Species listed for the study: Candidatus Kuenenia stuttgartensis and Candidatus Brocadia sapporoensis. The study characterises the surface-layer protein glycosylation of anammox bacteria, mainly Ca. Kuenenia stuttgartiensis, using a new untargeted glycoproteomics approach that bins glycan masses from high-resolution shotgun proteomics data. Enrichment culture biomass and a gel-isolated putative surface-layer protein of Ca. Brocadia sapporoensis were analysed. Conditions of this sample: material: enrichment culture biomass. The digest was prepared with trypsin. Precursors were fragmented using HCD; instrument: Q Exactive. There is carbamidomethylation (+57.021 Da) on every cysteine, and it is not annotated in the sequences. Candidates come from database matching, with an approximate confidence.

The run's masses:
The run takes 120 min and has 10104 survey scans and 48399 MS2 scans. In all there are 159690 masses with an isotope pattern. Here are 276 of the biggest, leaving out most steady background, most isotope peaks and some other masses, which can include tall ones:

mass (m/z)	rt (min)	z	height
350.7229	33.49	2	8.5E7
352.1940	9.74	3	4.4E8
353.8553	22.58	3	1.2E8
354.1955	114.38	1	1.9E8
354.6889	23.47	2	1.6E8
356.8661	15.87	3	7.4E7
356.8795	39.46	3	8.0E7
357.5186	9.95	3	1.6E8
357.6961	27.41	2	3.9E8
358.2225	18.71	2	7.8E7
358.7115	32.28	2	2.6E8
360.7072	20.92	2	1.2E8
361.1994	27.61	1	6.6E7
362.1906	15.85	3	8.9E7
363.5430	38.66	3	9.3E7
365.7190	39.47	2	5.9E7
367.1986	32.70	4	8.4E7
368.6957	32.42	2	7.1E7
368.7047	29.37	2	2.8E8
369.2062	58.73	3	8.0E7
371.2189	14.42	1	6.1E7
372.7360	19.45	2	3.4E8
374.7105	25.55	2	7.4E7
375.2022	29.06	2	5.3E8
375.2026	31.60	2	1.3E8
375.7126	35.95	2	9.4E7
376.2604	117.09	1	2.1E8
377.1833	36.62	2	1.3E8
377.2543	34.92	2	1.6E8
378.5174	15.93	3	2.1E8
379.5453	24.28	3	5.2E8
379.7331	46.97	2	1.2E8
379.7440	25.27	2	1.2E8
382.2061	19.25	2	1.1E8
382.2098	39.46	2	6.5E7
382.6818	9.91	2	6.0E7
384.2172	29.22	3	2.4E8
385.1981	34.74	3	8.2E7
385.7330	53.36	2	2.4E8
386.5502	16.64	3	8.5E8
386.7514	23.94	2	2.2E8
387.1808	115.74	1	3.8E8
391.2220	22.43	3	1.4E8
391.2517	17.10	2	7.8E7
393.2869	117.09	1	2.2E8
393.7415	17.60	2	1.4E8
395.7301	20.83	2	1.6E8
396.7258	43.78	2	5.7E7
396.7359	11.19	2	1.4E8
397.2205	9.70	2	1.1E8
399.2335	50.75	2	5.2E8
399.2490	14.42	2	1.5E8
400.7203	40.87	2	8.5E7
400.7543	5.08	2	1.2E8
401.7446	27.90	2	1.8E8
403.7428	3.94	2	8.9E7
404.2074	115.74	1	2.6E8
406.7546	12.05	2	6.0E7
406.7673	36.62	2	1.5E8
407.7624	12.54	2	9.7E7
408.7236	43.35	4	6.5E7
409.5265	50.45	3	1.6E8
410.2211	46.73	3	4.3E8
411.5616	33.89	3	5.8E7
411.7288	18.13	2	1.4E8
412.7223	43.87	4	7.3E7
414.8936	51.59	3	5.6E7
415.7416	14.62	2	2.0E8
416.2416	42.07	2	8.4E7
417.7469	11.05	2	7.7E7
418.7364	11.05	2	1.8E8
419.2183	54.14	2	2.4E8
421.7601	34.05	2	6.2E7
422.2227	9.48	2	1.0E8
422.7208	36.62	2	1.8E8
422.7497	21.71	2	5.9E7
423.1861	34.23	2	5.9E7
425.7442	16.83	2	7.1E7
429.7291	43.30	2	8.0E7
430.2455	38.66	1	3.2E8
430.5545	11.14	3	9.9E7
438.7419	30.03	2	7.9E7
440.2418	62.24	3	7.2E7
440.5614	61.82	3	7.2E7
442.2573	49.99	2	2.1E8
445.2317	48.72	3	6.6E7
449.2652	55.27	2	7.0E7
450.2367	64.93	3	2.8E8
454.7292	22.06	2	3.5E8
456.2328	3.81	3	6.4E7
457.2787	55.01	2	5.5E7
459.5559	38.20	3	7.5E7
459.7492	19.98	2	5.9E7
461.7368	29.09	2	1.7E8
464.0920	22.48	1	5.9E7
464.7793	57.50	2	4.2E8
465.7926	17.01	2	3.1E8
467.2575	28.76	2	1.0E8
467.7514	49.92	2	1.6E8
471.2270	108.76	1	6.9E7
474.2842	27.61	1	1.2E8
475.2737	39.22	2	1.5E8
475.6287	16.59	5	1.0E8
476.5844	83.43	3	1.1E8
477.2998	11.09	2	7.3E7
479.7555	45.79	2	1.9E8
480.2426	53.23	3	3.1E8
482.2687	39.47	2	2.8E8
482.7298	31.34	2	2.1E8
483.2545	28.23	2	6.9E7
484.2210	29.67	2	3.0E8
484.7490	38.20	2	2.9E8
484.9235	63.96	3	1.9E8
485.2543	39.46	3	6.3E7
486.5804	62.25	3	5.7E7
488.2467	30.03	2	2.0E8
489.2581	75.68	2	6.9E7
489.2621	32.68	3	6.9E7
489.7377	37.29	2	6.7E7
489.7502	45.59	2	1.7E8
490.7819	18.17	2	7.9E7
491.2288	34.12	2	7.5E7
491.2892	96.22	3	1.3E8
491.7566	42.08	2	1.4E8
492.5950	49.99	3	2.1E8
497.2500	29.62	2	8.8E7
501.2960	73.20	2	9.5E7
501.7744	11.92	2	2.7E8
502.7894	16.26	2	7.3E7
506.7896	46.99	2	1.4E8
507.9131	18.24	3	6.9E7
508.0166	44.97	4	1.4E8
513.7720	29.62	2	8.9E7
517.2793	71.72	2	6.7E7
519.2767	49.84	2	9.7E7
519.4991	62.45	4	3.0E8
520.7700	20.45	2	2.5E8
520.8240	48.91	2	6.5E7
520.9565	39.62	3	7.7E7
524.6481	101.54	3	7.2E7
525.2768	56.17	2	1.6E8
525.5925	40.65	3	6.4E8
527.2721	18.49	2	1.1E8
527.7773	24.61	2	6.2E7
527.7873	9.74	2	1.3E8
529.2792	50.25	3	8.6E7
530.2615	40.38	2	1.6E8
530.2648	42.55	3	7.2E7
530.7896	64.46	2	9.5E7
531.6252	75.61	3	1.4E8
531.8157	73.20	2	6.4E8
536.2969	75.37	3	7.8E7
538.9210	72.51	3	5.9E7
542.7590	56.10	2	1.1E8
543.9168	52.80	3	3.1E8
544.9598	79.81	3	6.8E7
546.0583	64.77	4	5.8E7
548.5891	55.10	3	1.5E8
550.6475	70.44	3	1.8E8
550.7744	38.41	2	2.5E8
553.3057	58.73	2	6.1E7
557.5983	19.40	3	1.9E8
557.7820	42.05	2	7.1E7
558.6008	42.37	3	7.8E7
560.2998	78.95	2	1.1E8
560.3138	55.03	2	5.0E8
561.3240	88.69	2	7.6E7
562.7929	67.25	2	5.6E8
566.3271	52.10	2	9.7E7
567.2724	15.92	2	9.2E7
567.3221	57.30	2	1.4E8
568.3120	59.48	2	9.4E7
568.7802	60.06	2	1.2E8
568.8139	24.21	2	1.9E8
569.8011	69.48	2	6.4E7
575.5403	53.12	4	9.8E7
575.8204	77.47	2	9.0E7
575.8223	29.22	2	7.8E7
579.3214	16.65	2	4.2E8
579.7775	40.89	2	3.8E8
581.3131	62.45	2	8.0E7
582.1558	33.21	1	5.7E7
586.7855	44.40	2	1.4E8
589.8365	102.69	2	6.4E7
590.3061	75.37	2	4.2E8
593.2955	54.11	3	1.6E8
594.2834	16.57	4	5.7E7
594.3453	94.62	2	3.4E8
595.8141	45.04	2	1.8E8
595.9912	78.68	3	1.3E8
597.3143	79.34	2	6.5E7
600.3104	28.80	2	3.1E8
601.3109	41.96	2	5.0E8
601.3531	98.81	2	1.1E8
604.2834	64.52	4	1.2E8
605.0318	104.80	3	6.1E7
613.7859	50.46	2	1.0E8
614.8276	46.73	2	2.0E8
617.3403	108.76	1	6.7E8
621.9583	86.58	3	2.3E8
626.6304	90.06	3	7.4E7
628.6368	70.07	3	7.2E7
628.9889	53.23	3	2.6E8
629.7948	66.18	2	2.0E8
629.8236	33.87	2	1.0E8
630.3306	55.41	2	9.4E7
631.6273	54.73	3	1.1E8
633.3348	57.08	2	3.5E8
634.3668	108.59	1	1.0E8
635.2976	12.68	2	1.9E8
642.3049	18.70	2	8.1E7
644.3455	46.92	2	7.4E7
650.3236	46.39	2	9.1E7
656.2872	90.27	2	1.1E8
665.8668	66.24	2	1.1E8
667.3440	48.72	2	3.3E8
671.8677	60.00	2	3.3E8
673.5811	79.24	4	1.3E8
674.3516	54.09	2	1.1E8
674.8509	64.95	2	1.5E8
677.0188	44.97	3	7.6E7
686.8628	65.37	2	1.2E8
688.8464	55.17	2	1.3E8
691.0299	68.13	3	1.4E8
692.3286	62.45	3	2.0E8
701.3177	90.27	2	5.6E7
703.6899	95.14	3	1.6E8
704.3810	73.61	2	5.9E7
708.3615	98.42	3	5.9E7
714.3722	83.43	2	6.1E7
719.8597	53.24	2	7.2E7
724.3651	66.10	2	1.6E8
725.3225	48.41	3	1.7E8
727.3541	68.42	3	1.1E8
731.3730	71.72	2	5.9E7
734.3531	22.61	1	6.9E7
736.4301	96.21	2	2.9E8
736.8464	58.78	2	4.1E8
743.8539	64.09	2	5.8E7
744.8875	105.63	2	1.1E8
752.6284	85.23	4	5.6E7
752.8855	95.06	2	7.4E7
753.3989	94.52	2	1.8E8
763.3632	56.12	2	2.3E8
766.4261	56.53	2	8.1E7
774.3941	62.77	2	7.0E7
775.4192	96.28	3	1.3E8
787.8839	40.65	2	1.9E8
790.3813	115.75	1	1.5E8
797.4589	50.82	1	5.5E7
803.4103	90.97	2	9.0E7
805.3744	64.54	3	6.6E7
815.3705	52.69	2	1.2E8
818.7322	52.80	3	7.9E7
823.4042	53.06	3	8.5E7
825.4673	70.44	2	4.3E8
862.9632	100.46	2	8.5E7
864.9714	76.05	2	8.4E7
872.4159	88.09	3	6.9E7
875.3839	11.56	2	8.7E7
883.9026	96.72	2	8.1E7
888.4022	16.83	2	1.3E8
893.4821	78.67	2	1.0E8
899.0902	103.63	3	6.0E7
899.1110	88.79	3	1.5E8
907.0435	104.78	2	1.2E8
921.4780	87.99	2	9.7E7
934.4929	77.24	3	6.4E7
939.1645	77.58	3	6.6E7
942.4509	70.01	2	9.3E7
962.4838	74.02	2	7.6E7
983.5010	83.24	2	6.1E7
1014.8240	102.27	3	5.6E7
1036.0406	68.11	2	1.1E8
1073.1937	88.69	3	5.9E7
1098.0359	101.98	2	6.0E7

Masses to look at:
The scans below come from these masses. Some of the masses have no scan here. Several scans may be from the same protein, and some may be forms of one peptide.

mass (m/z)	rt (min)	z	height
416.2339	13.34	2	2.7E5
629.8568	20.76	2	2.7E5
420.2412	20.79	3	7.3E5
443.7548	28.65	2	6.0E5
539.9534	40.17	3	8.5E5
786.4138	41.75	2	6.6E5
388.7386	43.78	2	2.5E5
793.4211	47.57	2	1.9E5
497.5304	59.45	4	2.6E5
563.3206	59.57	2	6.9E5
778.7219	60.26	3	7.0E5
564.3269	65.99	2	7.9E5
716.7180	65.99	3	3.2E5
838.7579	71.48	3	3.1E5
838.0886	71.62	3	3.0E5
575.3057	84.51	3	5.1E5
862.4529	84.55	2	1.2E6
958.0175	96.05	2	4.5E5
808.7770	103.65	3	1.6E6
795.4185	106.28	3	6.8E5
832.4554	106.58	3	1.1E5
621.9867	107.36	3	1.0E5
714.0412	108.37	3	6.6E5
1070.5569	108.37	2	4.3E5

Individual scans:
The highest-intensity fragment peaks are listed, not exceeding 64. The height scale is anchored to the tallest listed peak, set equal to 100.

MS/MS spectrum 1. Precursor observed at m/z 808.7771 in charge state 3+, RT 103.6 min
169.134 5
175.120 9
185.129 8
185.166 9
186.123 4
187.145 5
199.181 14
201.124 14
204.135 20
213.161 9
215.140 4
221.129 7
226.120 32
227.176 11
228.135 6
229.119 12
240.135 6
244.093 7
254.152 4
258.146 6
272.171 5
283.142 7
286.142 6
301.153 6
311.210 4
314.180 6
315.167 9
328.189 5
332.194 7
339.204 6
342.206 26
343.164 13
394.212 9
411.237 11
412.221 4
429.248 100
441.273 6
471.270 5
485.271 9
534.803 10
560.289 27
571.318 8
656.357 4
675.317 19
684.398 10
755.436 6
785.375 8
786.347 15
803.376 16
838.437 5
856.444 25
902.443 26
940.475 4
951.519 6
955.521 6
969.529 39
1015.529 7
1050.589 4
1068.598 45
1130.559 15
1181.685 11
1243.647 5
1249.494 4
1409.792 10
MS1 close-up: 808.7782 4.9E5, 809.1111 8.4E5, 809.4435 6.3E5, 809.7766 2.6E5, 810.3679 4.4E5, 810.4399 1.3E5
Peptide call: LAEKELGDLVLLDIVQDMPQGK
Match probability: 99%
Protein: Malate dehydrogenase (mdh, A0A2C9CJS7, Kuenenia stuttgartiensis)
What each peak is: 204.135: y2; 332.194: y3; 429.248: y4; 560.289: y5; 675.317: y6; 803.376: y7; 902.443: y8; 1015.529: y9; 1130.559: y10; 1243.647: y11; 185.129: b2; 684.398: b6; 856.444: b8; 969.529: b9; 485.271: b9²⁺; 1068.598: b10; 534.803: b10²⁺; 1181.685: b11; 1409.792: b13; 186.123: y2-H2O; 315.167: y3-NH3; 411.237: y4-H2O; 412.221: y4-NH3; 786.347: y7-NH3; 838.437: b8-H2O; 951.519: b9-H2O; 1050.589: b10-H2O; 185.166: internal-LV-CO; 199.181: internal-LL-CO; 201.124: internal-DL-CO; 213.161: internal-LV; 226.120: internal-PQ; 227.176: internal-LL; 228.135: internal-VQ; 229.119: internal-DL; 240.135: internal-EK-H2O; 244.093: internal-QD; 258.146: internal-EK; 283.142: internal-PQG; 286.142: internal-LGD; 328.189: internal-DLV; 342.206: internal-LLD; 343.164: internal-VQD; 441.273: internal-DLVL

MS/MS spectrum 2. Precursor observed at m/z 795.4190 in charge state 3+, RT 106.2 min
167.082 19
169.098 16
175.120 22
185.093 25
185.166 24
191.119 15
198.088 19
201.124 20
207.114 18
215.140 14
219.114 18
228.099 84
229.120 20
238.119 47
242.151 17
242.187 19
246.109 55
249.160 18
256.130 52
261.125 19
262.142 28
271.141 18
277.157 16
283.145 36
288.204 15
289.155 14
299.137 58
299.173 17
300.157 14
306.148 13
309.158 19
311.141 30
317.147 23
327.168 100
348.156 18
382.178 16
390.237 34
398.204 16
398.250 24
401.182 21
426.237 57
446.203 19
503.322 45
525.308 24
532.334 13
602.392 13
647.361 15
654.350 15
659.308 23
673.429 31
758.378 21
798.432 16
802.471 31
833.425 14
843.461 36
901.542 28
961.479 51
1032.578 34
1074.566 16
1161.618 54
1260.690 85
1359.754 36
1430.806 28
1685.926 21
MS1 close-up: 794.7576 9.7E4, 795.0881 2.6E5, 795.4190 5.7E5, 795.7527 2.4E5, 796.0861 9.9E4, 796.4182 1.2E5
Peptide call: TGSAFYAPSAAVVEMVEAVLKDK via the M+1 peak
Match probability: 99%
Protein: Malate dehydrogenase (mdh, A0A2C9CJS7, Kuenenia stuttgartiensis)
What each peak is: 262.142: y2; 390.237: y3; 503.322: y4; 602.392: y5; 673.429: y6; 802.471: y7; 901.542: y8; 1032.578: y9; 1161.618: y10; 1260.690: y11; 1359.754: y12; 1430.806: y13; 1685.926: y16; 843.461: y16²⁺; 246.109: b3; 317.147: b4; 228.099: b3-H2O; 299.137: b4-H2O; 446.203: b5-H2O; 289.155: a4; 167.082: internal-PS-H2O; 169.098: internal-AP; 185.093: internal-PS; 191.119: internal-AF-CO; 201.124: internal-VE-CO; 219.114: internal-AF; 229.120: internal-VE; 238.119: internal-APS-H2O; 242.151: internal-AAV; 242.187: internal-LK; 256.130: internal-APS; 283.145: internal-FY-CO; 300.157: internal-VEA; 306.148: internal-SAF; 311.141: internal-FY; 327.168: internal-APSA; 382.178: internal-AFY; 426.237: internal-PSAAV; 525.308: internal-PSAAVV

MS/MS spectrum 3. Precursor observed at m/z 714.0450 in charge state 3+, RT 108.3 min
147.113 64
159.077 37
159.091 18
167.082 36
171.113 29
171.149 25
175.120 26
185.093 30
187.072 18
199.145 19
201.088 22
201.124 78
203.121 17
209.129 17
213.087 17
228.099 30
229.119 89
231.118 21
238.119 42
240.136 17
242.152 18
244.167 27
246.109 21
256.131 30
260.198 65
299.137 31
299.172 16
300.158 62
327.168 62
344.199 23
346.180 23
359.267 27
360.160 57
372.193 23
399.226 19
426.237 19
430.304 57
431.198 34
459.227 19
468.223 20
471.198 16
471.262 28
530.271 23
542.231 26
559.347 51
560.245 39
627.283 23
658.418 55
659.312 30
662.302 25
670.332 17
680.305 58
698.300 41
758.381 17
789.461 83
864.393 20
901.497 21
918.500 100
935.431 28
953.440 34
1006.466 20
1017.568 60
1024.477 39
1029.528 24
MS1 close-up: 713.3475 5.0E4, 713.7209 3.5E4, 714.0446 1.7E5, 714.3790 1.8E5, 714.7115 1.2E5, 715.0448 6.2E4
Peptide call: TGSAFYAPSAAVVEMVEAVLK
Match probability: 99%
Protein: Malate dehydrogenase (mdh, A0A2C9CJS7, Kuenenia stuttgartiensis)
What each peak is: 147.113: y1; 260.198: y2; 359.267: y3; 430.304: y4; 559.347: y5; 658.418: y6; 789.461: y7; 918.500: y8; 1017.568: y9; 159.077: b2; 246.109: b3; 627.283: b6; 953.440: b10; 1024.477: b11; 228.099: b3-H2O; 299.137: b4-H2O; 680.305: b7-H2O; 864.393: b9-H2O; 935.431: b10-H2O; 1006.466: b11-H2O; 167.082: internal-PS-H2O; 171.113: internal-AV; 171.149: internal-VV-CO; 185.093: internal-PS; 199.145: internal-VV; 201.088: internal-EA; 201.124: internal-VE-CO; 203.121: internal-MV-CO; 229.119: internal-VE; 231.118: internal-MV; 238.119: internal-APS-H2O; 242.152: internal-AAV; 256.131: internal-APS; 300.158: internal-VEA; 327.168: internal-APSA; 360.160: internal-VEM; 399.226: internal-AVVE; 426.237: internal-PSAAV; 431.198: internal-MVEA; 459.227: internal-VVEM

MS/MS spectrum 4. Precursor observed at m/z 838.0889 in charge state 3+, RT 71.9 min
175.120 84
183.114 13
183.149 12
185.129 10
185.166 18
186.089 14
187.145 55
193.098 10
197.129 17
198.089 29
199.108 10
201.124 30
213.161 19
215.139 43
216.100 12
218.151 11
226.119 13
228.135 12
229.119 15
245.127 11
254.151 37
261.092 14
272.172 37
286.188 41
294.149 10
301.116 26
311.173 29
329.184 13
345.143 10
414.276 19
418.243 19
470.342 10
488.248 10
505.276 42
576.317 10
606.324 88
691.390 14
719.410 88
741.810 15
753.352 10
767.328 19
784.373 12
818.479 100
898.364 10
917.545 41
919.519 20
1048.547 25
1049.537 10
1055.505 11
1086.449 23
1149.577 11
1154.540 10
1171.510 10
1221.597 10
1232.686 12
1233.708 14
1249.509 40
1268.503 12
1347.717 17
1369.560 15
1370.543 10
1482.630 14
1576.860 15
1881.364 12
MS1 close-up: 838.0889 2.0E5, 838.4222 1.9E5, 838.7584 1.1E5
Peptide call: ITGAN(deam)GYEETKDSDIVVITSGVSR
Match probability: 90%
Protein: Malate dehydrogenase (mdh, A0A2C9CJS7, Kuenenia stuttgartiensis)
What each peak is: 175.120: y1; 418.243: y4; 505.276: y5; 606.324: y6; 719.410: y7; 818.479: y8; 917.545: y9; 1232.686: y12; 1347.717: y13; 1576.860: y15; 215.139: b2; 1482.630: b14; 245.127: y2-NH3; 488.248: y5-NH3; 197.129: b2-H2O; 254.151: b3-H2O; 187.145: a2; 185.166: internal-IV-CO; 201.124: internal-DI-CO; 213.161: internal-IV; 229.119: internal-DI; 301.116: internal-GAN(deam)G; 345.143: internal-TGAN(deam)

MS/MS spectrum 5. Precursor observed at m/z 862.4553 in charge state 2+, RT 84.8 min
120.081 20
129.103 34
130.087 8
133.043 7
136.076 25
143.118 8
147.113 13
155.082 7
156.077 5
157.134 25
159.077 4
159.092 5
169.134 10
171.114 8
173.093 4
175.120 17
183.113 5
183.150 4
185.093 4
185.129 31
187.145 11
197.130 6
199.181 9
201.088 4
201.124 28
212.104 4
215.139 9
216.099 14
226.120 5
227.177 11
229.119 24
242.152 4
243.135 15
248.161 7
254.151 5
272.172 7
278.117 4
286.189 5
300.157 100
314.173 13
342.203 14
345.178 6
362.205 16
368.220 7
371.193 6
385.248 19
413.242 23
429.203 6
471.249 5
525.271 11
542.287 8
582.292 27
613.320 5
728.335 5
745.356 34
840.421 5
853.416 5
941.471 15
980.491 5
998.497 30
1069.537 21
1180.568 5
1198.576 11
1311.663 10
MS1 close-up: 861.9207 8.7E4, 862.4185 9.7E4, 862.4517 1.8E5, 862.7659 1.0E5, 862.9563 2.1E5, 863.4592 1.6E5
Peptide call: ALDILEAGPVYGYNTK
Match probability: 99%
Protein: Malate dehydrogenase (mdh, A0A2C9CJS7, Kuenenia stuttgartiensis)
What each peak is: 147.113: y1; 248.161: y2; 362.205: y3; 525.271: y4; 582.292: y5; 745.356: y6; 941.471: y8; 998.497: y9; 1069.537: y10; 1198.576: y11; 1311.663: y12; 185.129: b2; 300.157: b3; 413.242: b4; 129.103: y1-H2O; 130.087: y1-NH3; 345.178: y3-NH3; 980.491: y9-H2O; 1180.568: y11-H2O; 157.134: a2; 385.248: a4; 155.082: internal-GP; 169.134: internal-PV-CO; 173.093: internal-EA-CO; 197.130: internal-PV; 199.181: internal-IL-CO; 201.088: internal-EA; 201.124: internal-LD-CO; 215.139: internal-LE-CO; 216.099: internal-NT; 226.120: internal-AGP; 227.177: internal-IL; 229.119: internal-LD; 243.135: internal-LE; 254.151: internal-GPV; 278.117: internal-YN; 314.173: internal-LEA; 342.203: internal-LDI; 371.193: internal-LEAG; 471.249: internal-DILE; 136.076: imm. Y

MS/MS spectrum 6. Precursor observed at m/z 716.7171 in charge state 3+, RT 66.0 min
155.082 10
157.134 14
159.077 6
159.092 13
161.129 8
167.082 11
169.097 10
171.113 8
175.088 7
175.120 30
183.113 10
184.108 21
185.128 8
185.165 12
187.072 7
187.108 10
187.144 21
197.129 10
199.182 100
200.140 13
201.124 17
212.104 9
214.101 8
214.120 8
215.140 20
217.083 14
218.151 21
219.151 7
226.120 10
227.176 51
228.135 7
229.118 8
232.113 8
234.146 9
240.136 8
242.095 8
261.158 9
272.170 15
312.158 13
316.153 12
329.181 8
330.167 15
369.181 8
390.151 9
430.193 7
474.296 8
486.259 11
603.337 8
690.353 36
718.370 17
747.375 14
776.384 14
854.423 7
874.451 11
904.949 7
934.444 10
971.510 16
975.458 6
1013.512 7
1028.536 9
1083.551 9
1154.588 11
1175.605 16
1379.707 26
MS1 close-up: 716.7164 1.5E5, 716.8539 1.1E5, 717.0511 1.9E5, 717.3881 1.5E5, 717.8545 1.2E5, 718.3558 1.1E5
Peptide call: LIITDVNPGAAAHVSENVEAK
Match probability: 90%
Protein: Leucine dehydrogenase (leuDH, Q1PXL6, Kuenenia stuttgartiensis)
What each peak is: 218.151: y2; 776.384: y7; 1083.551: y10; 1154.588: y11; 1379.707: y14; 690.353: y14²⁺; 747.375: y15²⁺; 854.423: y17²⁺; 904.949: y18²⁺; 227.176: b2; 200.140: y2-H2O; 201.124: y2-NH3; 329.181: y3-H2O; 330.167: y3-NH3; 199.182: a2; 214.120: internal-AAA; 226.120: internal-PGA; 316.153: internal-TDV; 430.193: internal-TDVN

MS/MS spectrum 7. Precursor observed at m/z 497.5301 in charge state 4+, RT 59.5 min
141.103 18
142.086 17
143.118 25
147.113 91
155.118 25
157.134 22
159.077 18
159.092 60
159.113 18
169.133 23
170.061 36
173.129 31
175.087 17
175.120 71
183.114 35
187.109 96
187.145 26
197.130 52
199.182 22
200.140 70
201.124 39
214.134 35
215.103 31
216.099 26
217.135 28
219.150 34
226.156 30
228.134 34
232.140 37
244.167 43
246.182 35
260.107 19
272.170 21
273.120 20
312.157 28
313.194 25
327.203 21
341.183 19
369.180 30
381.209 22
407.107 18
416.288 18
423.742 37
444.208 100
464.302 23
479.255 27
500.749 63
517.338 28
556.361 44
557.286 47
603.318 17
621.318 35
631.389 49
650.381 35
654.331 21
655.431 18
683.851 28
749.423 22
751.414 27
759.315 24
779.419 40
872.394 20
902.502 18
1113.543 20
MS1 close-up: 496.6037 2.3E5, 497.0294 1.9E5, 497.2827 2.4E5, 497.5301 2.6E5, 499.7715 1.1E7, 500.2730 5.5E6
Peptide call: KPGMSRDDLLQINTGIVK via the M+2 peak
Match probability: 99%
Protein: Malate dehydrogenase (mdh, A0A2C9CJS7, Kuenenia stuttgartiensis)
What each peak is: 147.113: y1; 246.182: y2; 416.288: y4; 517.338: y5; 226.156: b2; 444.208: b8²⁺; 500.749: b9²⁺; 557.286: b10²⁺; 621.318: b11²⁺; 273.120: internal-NTG

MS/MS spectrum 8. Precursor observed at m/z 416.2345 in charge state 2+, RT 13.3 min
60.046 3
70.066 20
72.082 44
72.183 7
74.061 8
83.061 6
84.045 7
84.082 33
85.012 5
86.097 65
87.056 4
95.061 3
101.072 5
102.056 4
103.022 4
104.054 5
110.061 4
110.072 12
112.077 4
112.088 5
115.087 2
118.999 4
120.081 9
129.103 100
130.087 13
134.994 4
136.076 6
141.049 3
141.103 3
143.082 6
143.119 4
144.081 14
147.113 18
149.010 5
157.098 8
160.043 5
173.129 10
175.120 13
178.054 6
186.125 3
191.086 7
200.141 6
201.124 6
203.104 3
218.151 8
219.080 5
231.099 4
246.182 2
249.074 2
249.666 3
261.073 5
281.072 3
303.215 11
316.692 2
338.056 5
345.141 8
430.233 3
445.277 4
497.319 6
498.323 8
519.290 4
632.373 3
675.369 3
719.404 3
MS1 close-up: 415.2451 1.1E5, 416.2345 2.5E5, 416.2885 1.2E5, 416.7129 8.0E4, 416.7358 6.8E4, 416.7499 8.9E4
Peptide call: GVTENIAK
Match probability: 50%
Protein: Malate dehydrogenase (mdh, A0A2C9CJS7, Kuenenia stuttgartiensis), if the peptide is right
What each peak is: 147.113: y1; 218.151: y2; 445.277: y4; 675.369: y6; 157.098: b2; 130.087: y1-NH3; 200.141: y2-H2O; 201.124: y2-NH3; 129.103: a2; 203.104: internal-TE-CO; 231.099: internal-TE; 345.141: internal-TEN; 72.082: imm. V; 74.061: imm. T; 84.045: imm. E-H2O; 84.082: imm. K-NH3; 86.097: imm. L/I; 87.056: imm. N; 102.056: imm. E

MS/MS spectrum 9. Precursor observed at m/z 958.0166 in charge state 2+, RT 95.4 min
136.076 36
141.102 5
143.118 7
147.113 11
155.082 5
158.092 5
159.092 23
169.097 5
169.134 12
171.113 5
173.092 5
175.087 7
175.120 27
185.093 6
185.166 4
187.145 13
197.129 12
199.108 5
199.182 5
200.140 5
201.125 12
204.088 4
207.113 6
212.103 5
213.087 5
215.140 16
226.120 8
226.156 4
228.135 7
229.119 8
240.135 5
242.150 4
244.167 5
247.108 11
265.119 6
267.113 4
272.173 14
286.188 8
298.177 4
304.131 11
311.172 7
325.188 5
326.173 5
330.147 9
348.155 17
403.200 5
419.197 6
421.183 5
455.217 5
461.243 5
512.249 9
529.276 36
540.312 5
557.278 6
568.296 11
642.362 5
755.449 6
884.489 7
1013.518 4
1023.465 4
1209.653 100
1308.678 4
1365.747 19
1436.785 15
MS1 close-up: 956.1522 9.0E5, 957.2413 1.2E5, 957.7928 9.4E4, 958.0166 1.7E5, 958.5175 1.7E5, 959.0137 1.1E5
Peptide call: YTTIAGVPVEELIPQER
Match probability: 99%
Protein: Malate dehydrogenase (mdh, A0A2C9CJS7, Kuenenia stuttgartiensis)
What each peak is: 175.120: y1; 529.276: y4; 642.362: y5; 755.449: y6; 884.489: y7; 1209.653: y10; 1365.747: y12; 1436.785: y13; 265.119: b2; 158.092: y1-NH3; 512.249: y4-NH3; 247.108: b2-H2O; 348.155: b3-H2O; 461.243: b4-H2O; 169.134: internal-VP-CO; 187.145: internal-TI-CO; 197.129: internal-VP; 201.125: internal-VE-CO; 215.140: internal-TI; 226.120: internal-PQ; 228.135: internal-AGV; 229.119: internal-VE; 242.150: internal-IAG; 325.188: internal-AGVP; 326.173: internal-PVE; 455.217: internal-PVEE; 136.076: imm. Y

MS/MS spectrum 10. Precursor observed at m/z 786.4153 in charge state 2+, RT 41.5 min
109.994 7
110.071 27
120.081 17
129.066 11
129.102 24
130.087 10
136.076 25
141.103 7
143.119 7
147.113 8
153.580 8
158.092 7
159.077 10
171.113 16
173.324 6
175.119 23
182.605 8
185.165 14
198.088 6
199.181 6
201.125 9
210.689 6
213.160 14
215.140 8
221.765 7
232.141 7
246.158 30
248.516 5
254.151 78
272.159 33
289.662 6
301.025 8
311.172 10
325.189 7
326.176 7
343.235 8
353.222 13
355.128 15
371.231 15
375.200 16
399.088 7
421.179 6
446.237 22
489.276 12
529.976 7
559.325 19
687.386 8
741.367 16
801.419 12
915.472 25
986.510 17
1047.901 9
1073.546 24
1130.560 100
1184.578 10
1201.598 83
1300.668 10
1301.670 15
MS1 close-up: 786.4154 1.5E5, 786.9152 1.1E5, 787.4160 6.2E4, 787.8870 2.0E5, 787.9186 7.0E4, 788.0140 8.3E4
Peptide call: ASIVAGSANNQLAEAR
Match probability: 99%
Protein: Leucine dehydrogenase (leuDH, Q1PXL6, Kuenenia stuttgartiensis)
What each peak is: 175.119: y1; 246.158: y2; 375.200: y3; 446.237: y4; 559.325: y5; 687.386: y6; 801.419: y7; 915.472: y8; 986.510: y9; 1073.546: y10; 1130.560: y11; 1201.598: y12; 1300.668: y13; 159.077: b2; 272.159: b3; 371.231: b4; 158.092: y1-NH3; 1184.578: y12-NH3; 254.151: b3-H2O; 353.222: b4-H2O; 343.235: a4; 129.066: internal-AG; 143.119: internal-VA-CO; 171.113: internal-VA; 185.165: internal-IV-CO; 201.125: internal-SI; 213.160: internal-IV; 1301.670: y13+i

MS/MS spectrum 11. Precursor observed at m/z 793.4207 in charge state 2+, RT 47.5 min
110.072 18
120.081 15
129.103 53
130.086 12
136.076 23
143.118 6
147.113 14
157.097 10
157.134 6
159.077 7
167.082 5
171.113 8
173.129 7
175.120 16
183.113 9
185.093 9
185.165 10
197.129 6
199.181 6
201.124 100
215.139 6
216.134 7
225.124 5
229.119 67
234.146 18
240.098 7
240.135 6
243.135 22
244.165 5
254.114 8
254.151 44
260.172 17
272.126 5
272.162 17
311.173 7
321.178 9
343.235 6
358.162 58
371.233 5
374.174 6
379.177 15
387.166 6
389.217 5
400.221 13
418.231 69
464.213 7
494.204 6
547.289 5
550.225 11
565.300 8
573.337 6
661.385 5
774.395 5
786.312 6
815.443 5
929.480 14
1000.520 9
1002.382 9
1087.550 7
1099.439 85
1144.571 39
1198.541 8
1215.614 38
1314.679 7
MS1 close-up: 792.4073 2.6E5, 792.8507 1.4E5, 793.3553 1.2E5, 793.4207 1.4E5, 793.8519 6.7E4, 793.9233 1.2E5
Compared with scan 10, the neutral mass is about 14.01 Da heavier. Recurring here: scan 10's b2, b3, b4 and y1. Shifted by that mass: scan 10's y3 to 389.217, y5 to 573.337, y7 to 815.443, y8 to 929.480, y9 to 1000.520.
Peptide call: ASIVAGSANNQLAE(me)AR
Match probability: 65%
Alternatives: ASIVAGSANNQLAEAR(me) (confidence 10%)
The doubt is over which residue is modified.
Protein: Leucine dehydrogenase (leuDH, Q1PXL6, Kuenenia stuttgartiensis), if the peptide is right
What each peak is (best match): 175.120: y1; 389.217: y3; 573.337: y5; 815.443: y7; 929.480: y8; 1000.520: y9; 1087.550: y10; 1144.571: y11; 1215.614: y12; 1314.679: y13; 159.077: b2; 272.162: b3; 371.233: b4; 254.151: b3-H2O; 244.165: a3; 343.235: a4; 387.166: internal-SANN

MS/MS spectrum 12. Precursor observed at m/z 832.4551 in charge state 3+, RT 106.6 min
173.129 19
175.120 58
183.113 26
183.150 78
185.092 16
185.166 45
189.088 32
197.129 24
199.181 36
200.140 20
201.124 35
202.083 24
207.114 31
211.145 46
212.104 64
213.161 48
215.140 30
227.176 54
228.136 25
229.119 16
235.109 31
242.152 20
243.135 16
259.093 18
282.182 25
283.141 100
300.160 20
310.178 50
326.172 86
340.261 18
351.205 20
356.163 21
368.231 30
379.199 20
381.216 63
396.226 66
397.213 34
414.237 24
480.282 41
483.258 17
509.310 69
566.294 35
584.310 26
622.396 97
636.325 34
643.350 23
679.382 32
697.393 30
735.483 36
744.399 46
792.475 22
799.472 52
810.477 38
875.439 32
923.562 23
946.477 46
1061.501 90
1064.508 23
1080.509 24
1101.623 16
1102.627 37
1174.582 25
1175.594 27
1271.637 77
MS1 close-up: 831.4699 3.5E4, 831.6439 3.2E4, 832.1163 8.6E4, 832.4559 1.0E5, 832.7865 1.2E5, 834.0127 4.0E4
Peptide call: TSPNAILIIVSNPLDAMTYVAYK via the M+1 peak
Match probability: 98%
Protein: Malate dehydrogenase (mdh, A0A2C9CJS7, Kuenenia stuttgartiensis)
What each peak is: 310.178: y2; 381.216: y3; 480.282: y4; 643.350: y5; 744.399: y6; 875.439: y7; 946.477: y8; 1061.501: y9; 1174.582: y10; 1271.637: y11; 636.325: y11²⁺; 189.088: b2; 584.310: b6; 697.393: b7; 810.477: b8; 923.562: b9; 566.294: b6-H2O; 679.382: b7-H2O; 283.141: internal-PNA; 300.160: internal-LDA; 326.172: internal-PLD; 340.261: internal-ILI; 396.226: internal-PNAI; 397.213: internal-PLDA; 414.237: internal-IVSN; 509.310: internal-PNAIL; 622.396: internal-PNAILI; 1175.594: y10+i

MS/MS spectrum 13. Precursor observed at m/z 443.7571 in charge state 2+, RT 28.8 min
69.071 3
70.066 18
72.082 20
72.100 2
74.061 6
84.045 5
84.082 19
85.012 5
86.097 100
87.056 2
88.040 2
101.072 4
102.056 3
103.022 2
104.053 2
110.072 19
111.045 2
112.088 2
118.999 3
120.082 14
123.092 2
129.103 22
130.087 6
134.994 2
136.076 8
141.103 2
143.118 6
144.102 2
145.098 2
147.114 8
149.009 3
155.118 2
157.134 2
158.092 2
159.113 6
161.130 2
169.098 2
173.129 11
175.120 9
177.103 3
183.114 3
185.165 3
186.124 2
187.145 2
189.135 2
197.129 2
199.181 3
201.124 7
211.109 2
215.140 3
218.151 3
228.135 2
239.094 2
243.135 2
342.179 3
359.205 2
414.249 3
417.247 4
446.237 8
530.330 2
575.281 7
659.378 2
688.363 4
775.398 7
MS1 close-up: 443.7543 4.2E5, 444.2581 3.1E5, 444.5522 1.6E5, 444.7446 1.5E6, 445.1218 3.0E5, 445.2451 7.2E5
Peptide call: LNEIVE(me)R
Match probability: 45%
Protein: Malate dehydrogenase (mdh, A0A2C9CJS7, Kuenenia stuttgartiensis), if the peptide is right
What each peak is: 175.120: y1; 417.247: y3; 530.330: y4; 659.378: y5; 228.135: b2; 158.092: y1-NH3; 211.109: b2-NH3; 72.082: imm. V; 84.045: imm. E-H2O; 86.097: imm. L/I; 87.056: imm. N; 102.056: imm. E; 112.088: imm. R-NH3

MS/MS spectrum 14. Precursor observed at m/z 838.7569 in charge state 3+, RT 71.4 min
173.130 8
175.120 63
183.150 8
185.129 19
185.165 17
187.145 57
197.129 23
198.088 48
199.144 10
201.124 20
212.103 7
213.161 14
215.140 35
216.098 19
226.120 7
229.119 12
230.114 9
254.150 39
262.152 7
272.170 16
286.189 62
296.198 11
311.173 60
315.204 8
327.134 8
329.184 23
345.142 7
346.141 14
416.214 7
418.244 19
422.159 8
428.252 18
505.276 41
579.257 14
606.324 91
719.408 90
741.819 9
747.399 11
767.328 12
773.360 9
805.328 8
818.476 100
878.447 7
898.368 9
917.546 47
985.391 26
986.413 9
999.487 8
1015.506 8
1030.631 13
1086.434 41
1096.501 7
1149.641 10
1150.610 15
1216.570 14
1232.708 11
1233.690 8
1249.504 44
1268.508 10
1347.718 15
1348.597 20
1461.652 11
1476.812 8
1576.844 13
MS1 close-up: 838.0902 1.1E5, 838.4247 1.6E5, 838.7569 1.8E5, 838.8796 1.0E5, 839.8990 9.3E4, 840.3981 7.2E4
Peptide call: ITGAN(deam)GYEETKDSDIVVITSGVSR via the M+2 peak
Match probability: 90%
Protein: Malate dehydrogenase (mdh, A0A2C9CJS7, Kuenenia stuttgartiensis)
What each peak is: 175.120: y1; 262.152: y2; 418.244: y4; 505.276: y5; 606.324: y6; 719.408: y7; 818.476: y8; 917.546: y9; 1030.631: y10; 1347.718: y13; 215.140: b2; 741.819: b14²⁺; 197.129: b2-H2O; 254.150: b3-H2O; 187.145: a2; 185.165: internal-IV-CO; 199.144: internal-VV; 201.124: internal-DI-CO; 212.103: internal-TGA-H2O; 213.161: internal-IV; 229.119: internal-DI; 230.114: internal-TGA; 345.142: internal-TGAN(deam); 422.159: internal-YEE

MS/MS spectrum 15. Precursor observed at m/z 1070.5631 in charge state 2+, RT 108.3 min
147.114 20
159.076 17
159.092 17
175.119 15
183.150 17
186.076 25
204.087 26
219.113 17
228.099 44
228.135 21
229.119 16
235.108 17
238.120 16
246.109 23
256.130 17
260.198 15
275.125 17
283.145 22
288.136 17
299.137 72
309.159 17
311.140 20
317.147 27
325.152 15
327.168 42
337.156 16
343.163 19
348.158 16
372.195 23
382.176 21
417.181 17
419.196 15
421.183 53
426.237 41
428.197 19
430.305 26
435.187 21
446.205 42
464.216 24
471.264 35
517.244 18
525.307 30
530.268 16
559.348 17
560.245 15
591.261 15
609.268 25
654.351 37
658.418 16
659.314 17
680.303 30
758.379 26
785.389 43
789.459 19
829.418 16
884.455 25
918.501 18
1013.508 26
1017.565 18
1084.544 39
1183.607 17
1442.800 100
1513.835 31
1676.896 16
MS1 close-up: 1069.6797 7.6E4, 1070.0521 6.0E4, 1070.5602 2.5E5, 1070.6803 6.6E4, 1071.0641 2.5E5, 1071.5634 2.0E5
The same neutral mass as scan 3, at another charge and at about the same time. The peaks in common include scan 3's y1, y2, y4, y5, y6, y7, y8 and y9.
Peptide call: TGSAFYAPSAAVVEMVEAVLK
Match probability: 99%
Protein: Malate dehydrogenase (mdh, A0A2C9CJS7, Kuenenia stuttgartiensis)
What each peak is: 147.114: y1; 260.198: y2; 430.305: y4; 559.348: y5; 658.418: y6; 789.459: y7; 918.501: y8; 1017.565: y9; 1442.800: y14; 1513.835: y15; 1676.896: y16; 159.076: b2; 246.109: b3; 317.147: b4; 464.216: b5; 228.099: b3-H2O; 299.137: b4-H2O; 446.205: b5-H2O; 609.268: b6-H2O; 680.303: b7-H2O; 238.120: internal-APS-H2O; 256.130: internal-APS; 327.168: internal-APSA; 382.176: internal-AFY; 419.196: internal-YAPS; 426.237: internal-PSAAV; 525.307: internal-PSAAVV

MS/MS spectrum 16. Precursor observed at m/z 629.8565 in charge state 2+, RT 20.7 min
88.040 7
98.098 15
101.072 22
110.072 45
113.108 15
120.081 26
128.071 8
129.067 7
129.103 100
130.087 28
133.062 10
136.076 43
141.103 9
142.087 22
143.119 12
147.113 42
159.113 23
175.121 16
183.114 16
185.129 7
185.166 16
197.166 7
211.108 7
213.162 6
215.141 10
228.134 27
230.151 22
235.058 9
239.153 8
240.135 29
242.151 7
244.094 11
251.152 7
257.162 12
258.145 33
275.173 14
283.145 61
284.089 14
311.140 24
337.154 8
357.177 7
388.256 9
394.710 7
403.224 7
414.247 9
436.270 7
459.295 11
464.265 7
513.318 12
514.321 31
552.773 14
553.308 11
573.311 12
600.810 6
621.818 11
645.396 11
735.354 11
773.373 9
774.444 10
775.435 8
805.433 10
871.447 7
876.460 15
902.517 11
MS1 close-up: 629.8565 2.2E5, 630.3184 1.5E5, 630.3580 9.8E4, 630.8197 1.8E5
Peptide call: LNEKESVALQK
Match probability: 99%
Protein: Malate dehydrogenase (mdh, A0A2C9CJS7, Kuenenia stuttgartiensis)
What each peak is: 147.113: y1; 275.173: y2; 388.256: y3; 459.295: y4; 645.396: y6; 774.444: y7; 902.517: y8; 573.311: y10²⁺; 228.134: b2; 357.177: b3; 871.447: b8; 129.103: y1-H2O; 130.087: y1-NH3; 257.162: y2-H2O; 258.145: y2-NH3; 211.108: b2-NH3; 101.072: imm. Q

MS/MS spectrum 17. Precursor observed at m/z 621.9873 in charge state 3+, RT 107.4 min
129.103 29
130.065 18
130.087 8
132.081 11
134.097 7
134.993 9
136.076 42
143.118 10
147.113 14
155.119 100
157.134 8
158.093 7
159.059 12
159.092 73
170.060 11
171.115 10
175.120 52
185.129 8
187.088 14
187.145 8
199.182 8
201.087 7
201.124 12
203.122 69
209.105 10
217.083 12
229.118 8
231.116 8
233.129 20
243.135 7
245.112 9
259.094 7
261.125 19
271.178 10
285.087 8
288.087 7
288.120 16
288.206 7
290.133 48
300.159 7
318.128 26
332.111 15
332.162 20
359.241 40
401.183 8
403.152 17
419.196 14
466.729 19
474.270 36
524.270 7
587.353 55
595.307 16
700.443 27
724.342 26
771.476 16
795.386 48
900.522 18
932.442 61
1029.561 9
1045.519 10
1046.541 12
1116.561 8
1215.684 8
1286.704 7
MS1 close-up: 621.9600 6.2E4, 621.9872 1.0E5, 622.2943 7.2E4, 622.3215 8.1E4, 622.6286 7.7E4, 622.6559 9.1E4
Peptide call: MWPYASVEEALLDALR
Match probability: 99%
Protein: Leucine dehydrogenase (leuDH, Q1PXL6, Kuenenia stuttgartiensis)
What each peak is: 175.120: y1; 288.206: y2; 359.241: y3; 474.270: y4; 587.353: y5; 700.443: y6; 771.476: y7; 900.522: y8; 1029.561: y9; 1286.704: y12; 318.128: b2; 158.093: y1-NH3; 271.178: y2-NH3; 290.133: a2; 300.159: internal-LDA; 332.162: internal-PYA; 419.196: internal-PYAS; 136.076: imm. Y; 159.092: imm. W
Likely also present: VMWDTDAIHAEAFAMR [z=3] - 231.116: b2; 524.270: y4; 595.307: y5; 795.386: y7; 932.442: y8; 1116.561: y10

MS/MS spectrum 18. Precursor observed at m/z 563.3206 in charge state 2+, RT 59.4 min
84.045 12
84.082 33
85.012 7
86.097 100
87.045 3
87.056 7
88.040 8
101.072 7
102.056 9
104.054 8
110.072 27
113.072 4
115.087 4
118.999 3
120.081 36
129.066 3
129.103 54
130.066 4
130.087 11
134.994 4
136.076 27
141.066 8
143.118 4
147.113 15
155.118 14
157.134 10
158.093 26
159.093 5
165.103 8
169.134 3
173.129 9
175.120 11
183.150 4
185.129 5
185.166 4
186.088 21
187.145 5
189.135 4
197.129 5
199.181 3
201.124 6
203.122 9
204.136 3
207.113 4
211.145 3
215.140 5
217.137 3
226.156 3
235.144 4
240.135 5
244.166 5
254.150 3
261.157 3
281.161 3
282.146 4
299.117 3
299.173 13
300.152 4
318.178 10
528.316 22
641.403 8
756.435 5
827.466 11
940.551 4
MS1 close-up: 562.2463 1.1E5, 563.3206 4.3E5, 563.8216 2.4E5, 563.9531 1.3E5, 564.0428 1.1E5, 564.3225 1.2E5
Peptide call: NALADLPLGGGK
Match probability: 99%
Protein: Leucine dehydrogenase (leuDH, Q1PXL6, Kuenenia stuttgartiensis)
What each peak is: 147.113: y1; 204.136: y2; 261.157: y3; 318.178: y4; 528.316: y6; 641.403: y7; 756.435: y8; 827.466: y9; 940.551: y10; 186.088: b2; 299.173: b3; 129.103: y1-H2O; 130.087: y1-NH3; 281.161: b3-H2O; 282.146: b3-NH3; 87.056: a1; 158.093: a2; 84.082: imm. K-NH3; 86.097: imm. L/I; 88.040: imm. D

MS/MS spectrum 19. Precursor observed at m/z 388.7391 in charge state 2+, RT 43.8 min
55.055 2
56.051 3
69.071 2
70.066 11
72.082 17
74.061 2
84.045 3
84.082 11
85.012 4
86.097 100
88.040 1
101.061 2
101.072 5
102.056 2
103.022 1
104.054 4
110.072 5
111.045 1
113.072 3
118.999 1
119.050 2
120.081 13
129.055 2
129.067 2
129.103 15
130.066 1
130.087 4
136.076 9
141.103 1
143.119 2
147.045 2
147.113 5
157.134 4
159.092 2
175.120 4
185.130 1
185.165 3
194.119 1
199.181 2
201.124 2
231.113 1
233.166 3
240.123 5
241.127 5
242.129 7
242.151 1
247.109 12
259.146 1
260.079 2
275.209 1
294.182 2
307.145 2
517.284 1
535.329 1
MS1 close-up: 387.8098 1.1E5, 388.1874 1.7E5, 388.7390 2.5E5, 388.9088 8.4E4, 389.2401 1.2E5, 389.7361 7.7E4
Peptide call: no peptide assigned

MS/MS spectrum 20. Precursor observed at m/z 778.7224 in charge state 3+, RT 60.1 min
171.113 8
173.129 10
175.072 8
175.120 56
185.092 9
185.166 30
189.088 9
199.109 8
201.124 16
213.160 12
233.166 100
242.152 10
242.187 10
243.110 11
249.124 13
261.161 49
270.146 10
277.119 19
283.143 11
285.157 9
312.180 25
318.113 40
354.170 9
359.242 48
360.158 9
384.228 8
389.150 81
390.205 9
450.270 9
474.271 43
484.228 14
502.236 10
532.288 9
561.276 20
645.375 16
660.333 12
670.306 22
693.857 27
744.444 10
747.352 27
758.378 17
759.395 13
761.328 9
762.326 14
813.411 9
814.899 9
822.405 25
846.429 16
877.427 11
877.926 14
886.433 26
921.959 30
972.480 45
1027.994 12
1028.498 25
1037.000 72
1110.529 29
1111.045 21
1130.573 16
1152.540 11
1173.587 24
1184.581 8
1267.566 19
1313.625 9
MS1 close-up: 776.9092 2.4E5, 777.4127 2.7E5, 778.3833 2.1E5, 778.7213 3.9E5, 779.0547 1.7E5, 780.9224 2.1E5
Peptide call: IFETAQQEGRPTSEVADDLAR via the M+1 peak
Match probability: 99%
Protein: Leucine dehydrogenase (leuDH, Q1PXL6, Kuenenia stuttgartiensis)
What each peak is: 175.120: y1; 359.242: y3; 474.271: y4; 660.333: y6; 759.395: y7; 1173.587: y11; 693.857: y13²⁺; 758.378: y14²⁺; 822.405: y15²⁺; 886.433: y16²⁺; 921.959: y17²⁺; 972.480: y18²⁺; 1037.000: y19²⁺; 1110.529: y20²⁺; 261.161: b2; 390.205: b3; 813.411: y15-H2O²⁺; 877.427: y16-H2O²⁺; 877.926: y16-NH3²⁺; 1027.994: y19-H2O²⁺; 1028.498: y19-NH3²⁺; 233.166: a2; 171.113: internal-VA; 189.088: internal-TS; 199.109: internal-PT; 249.124: internal-FE-CO; 277.119: internal-FE

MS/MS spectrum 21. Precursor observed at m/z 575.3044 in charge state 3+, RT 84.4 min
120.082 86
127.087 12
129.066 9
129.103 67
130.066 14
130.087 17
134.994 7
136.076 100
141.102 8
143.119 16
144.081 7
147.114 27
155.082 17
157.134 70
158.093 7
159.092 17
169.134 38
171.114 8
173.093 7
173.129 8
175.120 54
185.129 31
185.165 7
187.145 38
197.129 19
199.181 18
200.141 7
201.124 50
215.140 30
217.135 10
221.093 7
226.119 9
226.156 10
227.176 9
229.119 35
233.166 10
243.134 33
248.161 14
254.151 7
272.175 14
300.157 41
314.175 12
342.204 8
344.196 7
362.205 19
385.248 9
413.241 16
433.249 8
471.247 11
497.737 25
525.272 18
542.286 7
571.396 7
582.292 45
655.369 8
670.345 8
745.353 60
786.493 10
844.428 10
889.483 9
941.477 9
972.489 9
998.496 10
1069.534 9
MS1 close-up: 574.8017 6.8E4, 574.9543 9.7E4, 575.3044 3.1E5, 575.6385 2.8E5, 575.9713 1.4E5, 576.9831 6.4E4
The same neutral mass as scan 5, at another charge and at about the same time. Recurring here: scan 5's y2, y3, y4, y5, y6, y8, y9 and y10.
Peptide call: ALDILEAGPVYGYNTK
Match probability: 99%
Protein: Malate dehydrogenase (mdh, A0A2C9CJS7, Kuenenia stuttgartiensis)
What each peak is: 147.114: y1; 248.161: y2; 362.205: y3; 525.272: y4; 582.292: y5; 745.353: y6; 844.428: y7; 941.477: y8; 471.247: y8²⁺; 998.496: y9; 1069.534: y10; 185.129: b2; 300.157: b3; 413.241: b4; 655.369: b6; 129.103: y1-H2O; 130.087: y1-NH3; 344.196: y3-H2O; 173.093: y3-NH3²⁺; 157.134: a2; 385.248: a4; 226.119: internal-AGP; 254.151: internal-GPV; 314.175: internal-LEA; 342.204: internal-LDI; 136.076: imm. Y

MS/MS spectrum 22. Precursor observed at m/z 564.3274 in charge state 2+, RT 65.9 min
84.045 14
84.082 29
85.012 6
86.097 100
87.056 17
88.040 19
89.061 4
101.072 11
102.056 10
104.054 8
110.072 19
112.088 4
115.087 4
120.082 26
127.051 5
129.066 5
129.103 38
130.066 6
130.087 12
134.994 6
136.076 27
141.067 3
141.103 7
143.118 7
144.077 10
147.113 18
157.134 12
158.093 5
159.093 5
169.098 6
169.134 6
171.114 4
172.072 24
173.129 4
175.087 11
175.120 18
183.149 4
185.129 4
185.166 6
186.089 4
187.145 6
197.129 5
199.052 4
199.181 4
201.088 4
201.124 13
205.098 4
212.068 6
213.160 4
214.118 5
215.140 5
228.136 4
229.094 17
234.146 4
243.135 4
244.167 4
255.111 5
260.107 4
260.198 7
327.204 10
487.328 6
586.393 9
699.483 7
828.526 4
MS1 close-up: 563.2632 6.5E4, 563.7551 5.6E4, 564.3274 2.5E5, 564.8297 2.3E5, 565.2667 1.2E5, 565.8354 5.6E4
Peptide call: NGGAEIVNLLK
Match probability: 99%
Protein: Malate dehydrogenase (mdh, A0A2C9CJS7, Kuenenia stuttgartiensis)
What each peak is: 147.113: y1; 260.198: y2; 487.328: y4; 586.393: y5; 699.483: y6; 828.526: y7; 172.072: b2; 229.094: b3; 129.103: y1-H2O; 130.087: y1-NH3; 212.068: b3-NH3; 87.056: a1; 144.077: a2; 186.089: internal-GGA; 327.204: internal-IVN; 84.045: imm. E-H2O; 84.082: imm. K-NH3; 86.097: imm. L/I; 102.056: imm. E

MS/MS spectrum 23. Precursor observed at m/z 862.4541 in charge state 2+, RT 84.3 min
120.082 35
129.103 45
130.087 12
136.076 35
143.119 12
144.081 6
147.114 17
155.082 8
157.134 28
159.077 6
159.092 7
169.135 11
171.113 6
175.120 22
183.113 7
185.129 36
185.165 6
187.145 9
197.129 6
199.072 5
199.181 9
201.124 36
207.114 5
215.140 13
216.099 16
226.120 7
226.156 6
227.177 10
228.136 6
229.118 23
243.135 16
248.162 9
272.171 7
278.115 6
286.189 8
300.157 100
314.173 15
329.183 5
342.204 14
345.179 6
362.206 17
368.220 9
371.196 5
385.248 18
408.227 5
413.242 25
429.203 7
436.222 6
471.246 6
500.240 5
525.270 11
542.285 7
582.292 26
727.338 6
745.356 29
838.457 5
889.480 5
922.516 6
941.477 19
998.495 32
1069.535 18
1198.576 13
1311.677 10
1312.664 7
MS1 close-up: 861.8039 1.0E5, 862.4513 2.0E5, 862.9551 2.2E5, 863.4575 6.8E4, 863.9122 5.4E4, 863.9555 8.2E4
The same neutral mass as scan 21, in a different charge state and at about the same time. Recurring here: scan 21's y3, y4, y5, y6, y8, y8²⁺, y9 and y10.
Peptide call: ALDILEAGPVYGYNTK
Match probability: 99%
Protein: Malate dehydrogenase (mdh, A0A2C9CJS7, Kuenenia stuttgartiensis)
What each peak is: 147.114: y1; 248.162: y2; 362.206: y3; 525.270: y4; 582.292: y5; 745.356: y6; 941.477: y8; 471.246: y8²⁺; 998.495: y9; 1069.535: y10; 1198.576: y11; 185.129: b2; 300.157: b3; 413.242: b4; 129.103: y1-H2O; 130.087: y1-NH3; 345.179: y3-NH3; 727.338: y6-H2O; 157.134: a2; 385.248: a4; 155.082: internal-GP; 169.135: internal-PV-CO; 197.129: internal-PV; 199.181: internal-IL-CO; 201.124: internal-LD-CO; 215.140: internal-LE-CO; 216.099: internal-NT; 226.120: internal-AGP; 227.177: internal-IL; 229.118: internal-LD; 243.135: internal-LE; 278.115: internal-YN; 314.173: internal-LEA; 342.204: internal-LDI; 371.196: internal-LEAG; 136.076: imm. Y

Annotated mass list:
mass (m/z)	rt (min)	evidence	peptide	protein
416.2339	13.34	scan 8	GVTENIAK (only a guess)	mdh, if the peptide is right
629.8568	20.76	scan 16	LNEKESVALQK	mdh
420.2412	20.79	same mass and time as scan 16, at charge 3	LNEKESVALQK	mdh
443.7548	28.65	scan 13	LNEIVE(me)R (only a guess)	mdh, if the peptide is right
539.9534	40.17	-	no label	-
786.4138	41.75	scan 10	ASIVAGSANNQLAEAR	leuDH
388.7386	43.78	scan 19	no label	-
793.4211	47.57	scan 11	ASIVAGSANNQLAE(me)AR (uncertain)	leuDH, if the peptide is right
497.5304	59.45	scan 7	KPGMSRDDLLQINTGIVK via the M+2 peak	mdh
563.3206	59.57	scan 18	NALADLPLGGGK	leuDH
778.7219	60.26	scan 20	IFETAQQEGRPTSEVADDLAR via the M+1 peak	leuDH
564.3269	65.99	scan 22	NGGAEIVNLLK	mdh
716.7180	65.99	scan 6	LIITDVNPGAAAHVSENVEAK	leuDH
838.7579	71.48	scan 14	ITGAN(deam)GYEETKDSDIVVITSGVSR via the M+2 peak	mdh
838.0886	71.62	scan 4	ITGAN(deam)GYEETKDSDIVVITSGVSR	mdh
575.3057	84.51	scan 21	ALDILEAGPVYGYNTK	mdh
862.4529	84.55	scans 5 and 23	ALDILEAGPVYGYNTK	mdh
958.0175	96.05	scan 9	YTTIAGVPVEELIPQER	mdh
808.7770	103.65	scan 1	LAEKELGDLVLLDIVQDMPQGK	mdh
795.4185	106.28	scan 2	TGSAFYAPSAAVVEMVEAVLKDK via the M+1 peak	mdh
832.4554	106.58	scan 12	TSPNAILIIVSNPLDAMTYVAYK via the M+1 peak	mdh
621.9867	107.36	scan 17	MWPYASVEEALLDALR	leuDH
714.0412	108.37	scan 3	TGSAFYAPSAAVVEMVEAVLK	mdh
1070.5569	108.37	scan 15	TGSAFYAPSAAVVEMVEAVLK	mdh

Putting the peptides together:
- Scans 1, 2, 3, 4, 5, 7, 9, 12, 14, 15, 16, 21, 22 and 23: 10 peptides of Malate dehydrogenase (mdh, A0A2C9CJS7, Kuenenia stuttgartiensis). These scans cover residues 22-101, 110-132, 186-202, 212-245 and 285-295 of its 313 residues. Scans 8 and 13 may belong here too.
- Scans 6, 10, 17, 18 and 20: 5 peptides of Leucine dehydrogenase (leuDH, Q1PXL6, Kuenenia stuttgartiensis). These scans cover residues 45-60, 69-80, 195-215, 249-264 and 317-337 of its 349 residues. Scan 11 may belong here too.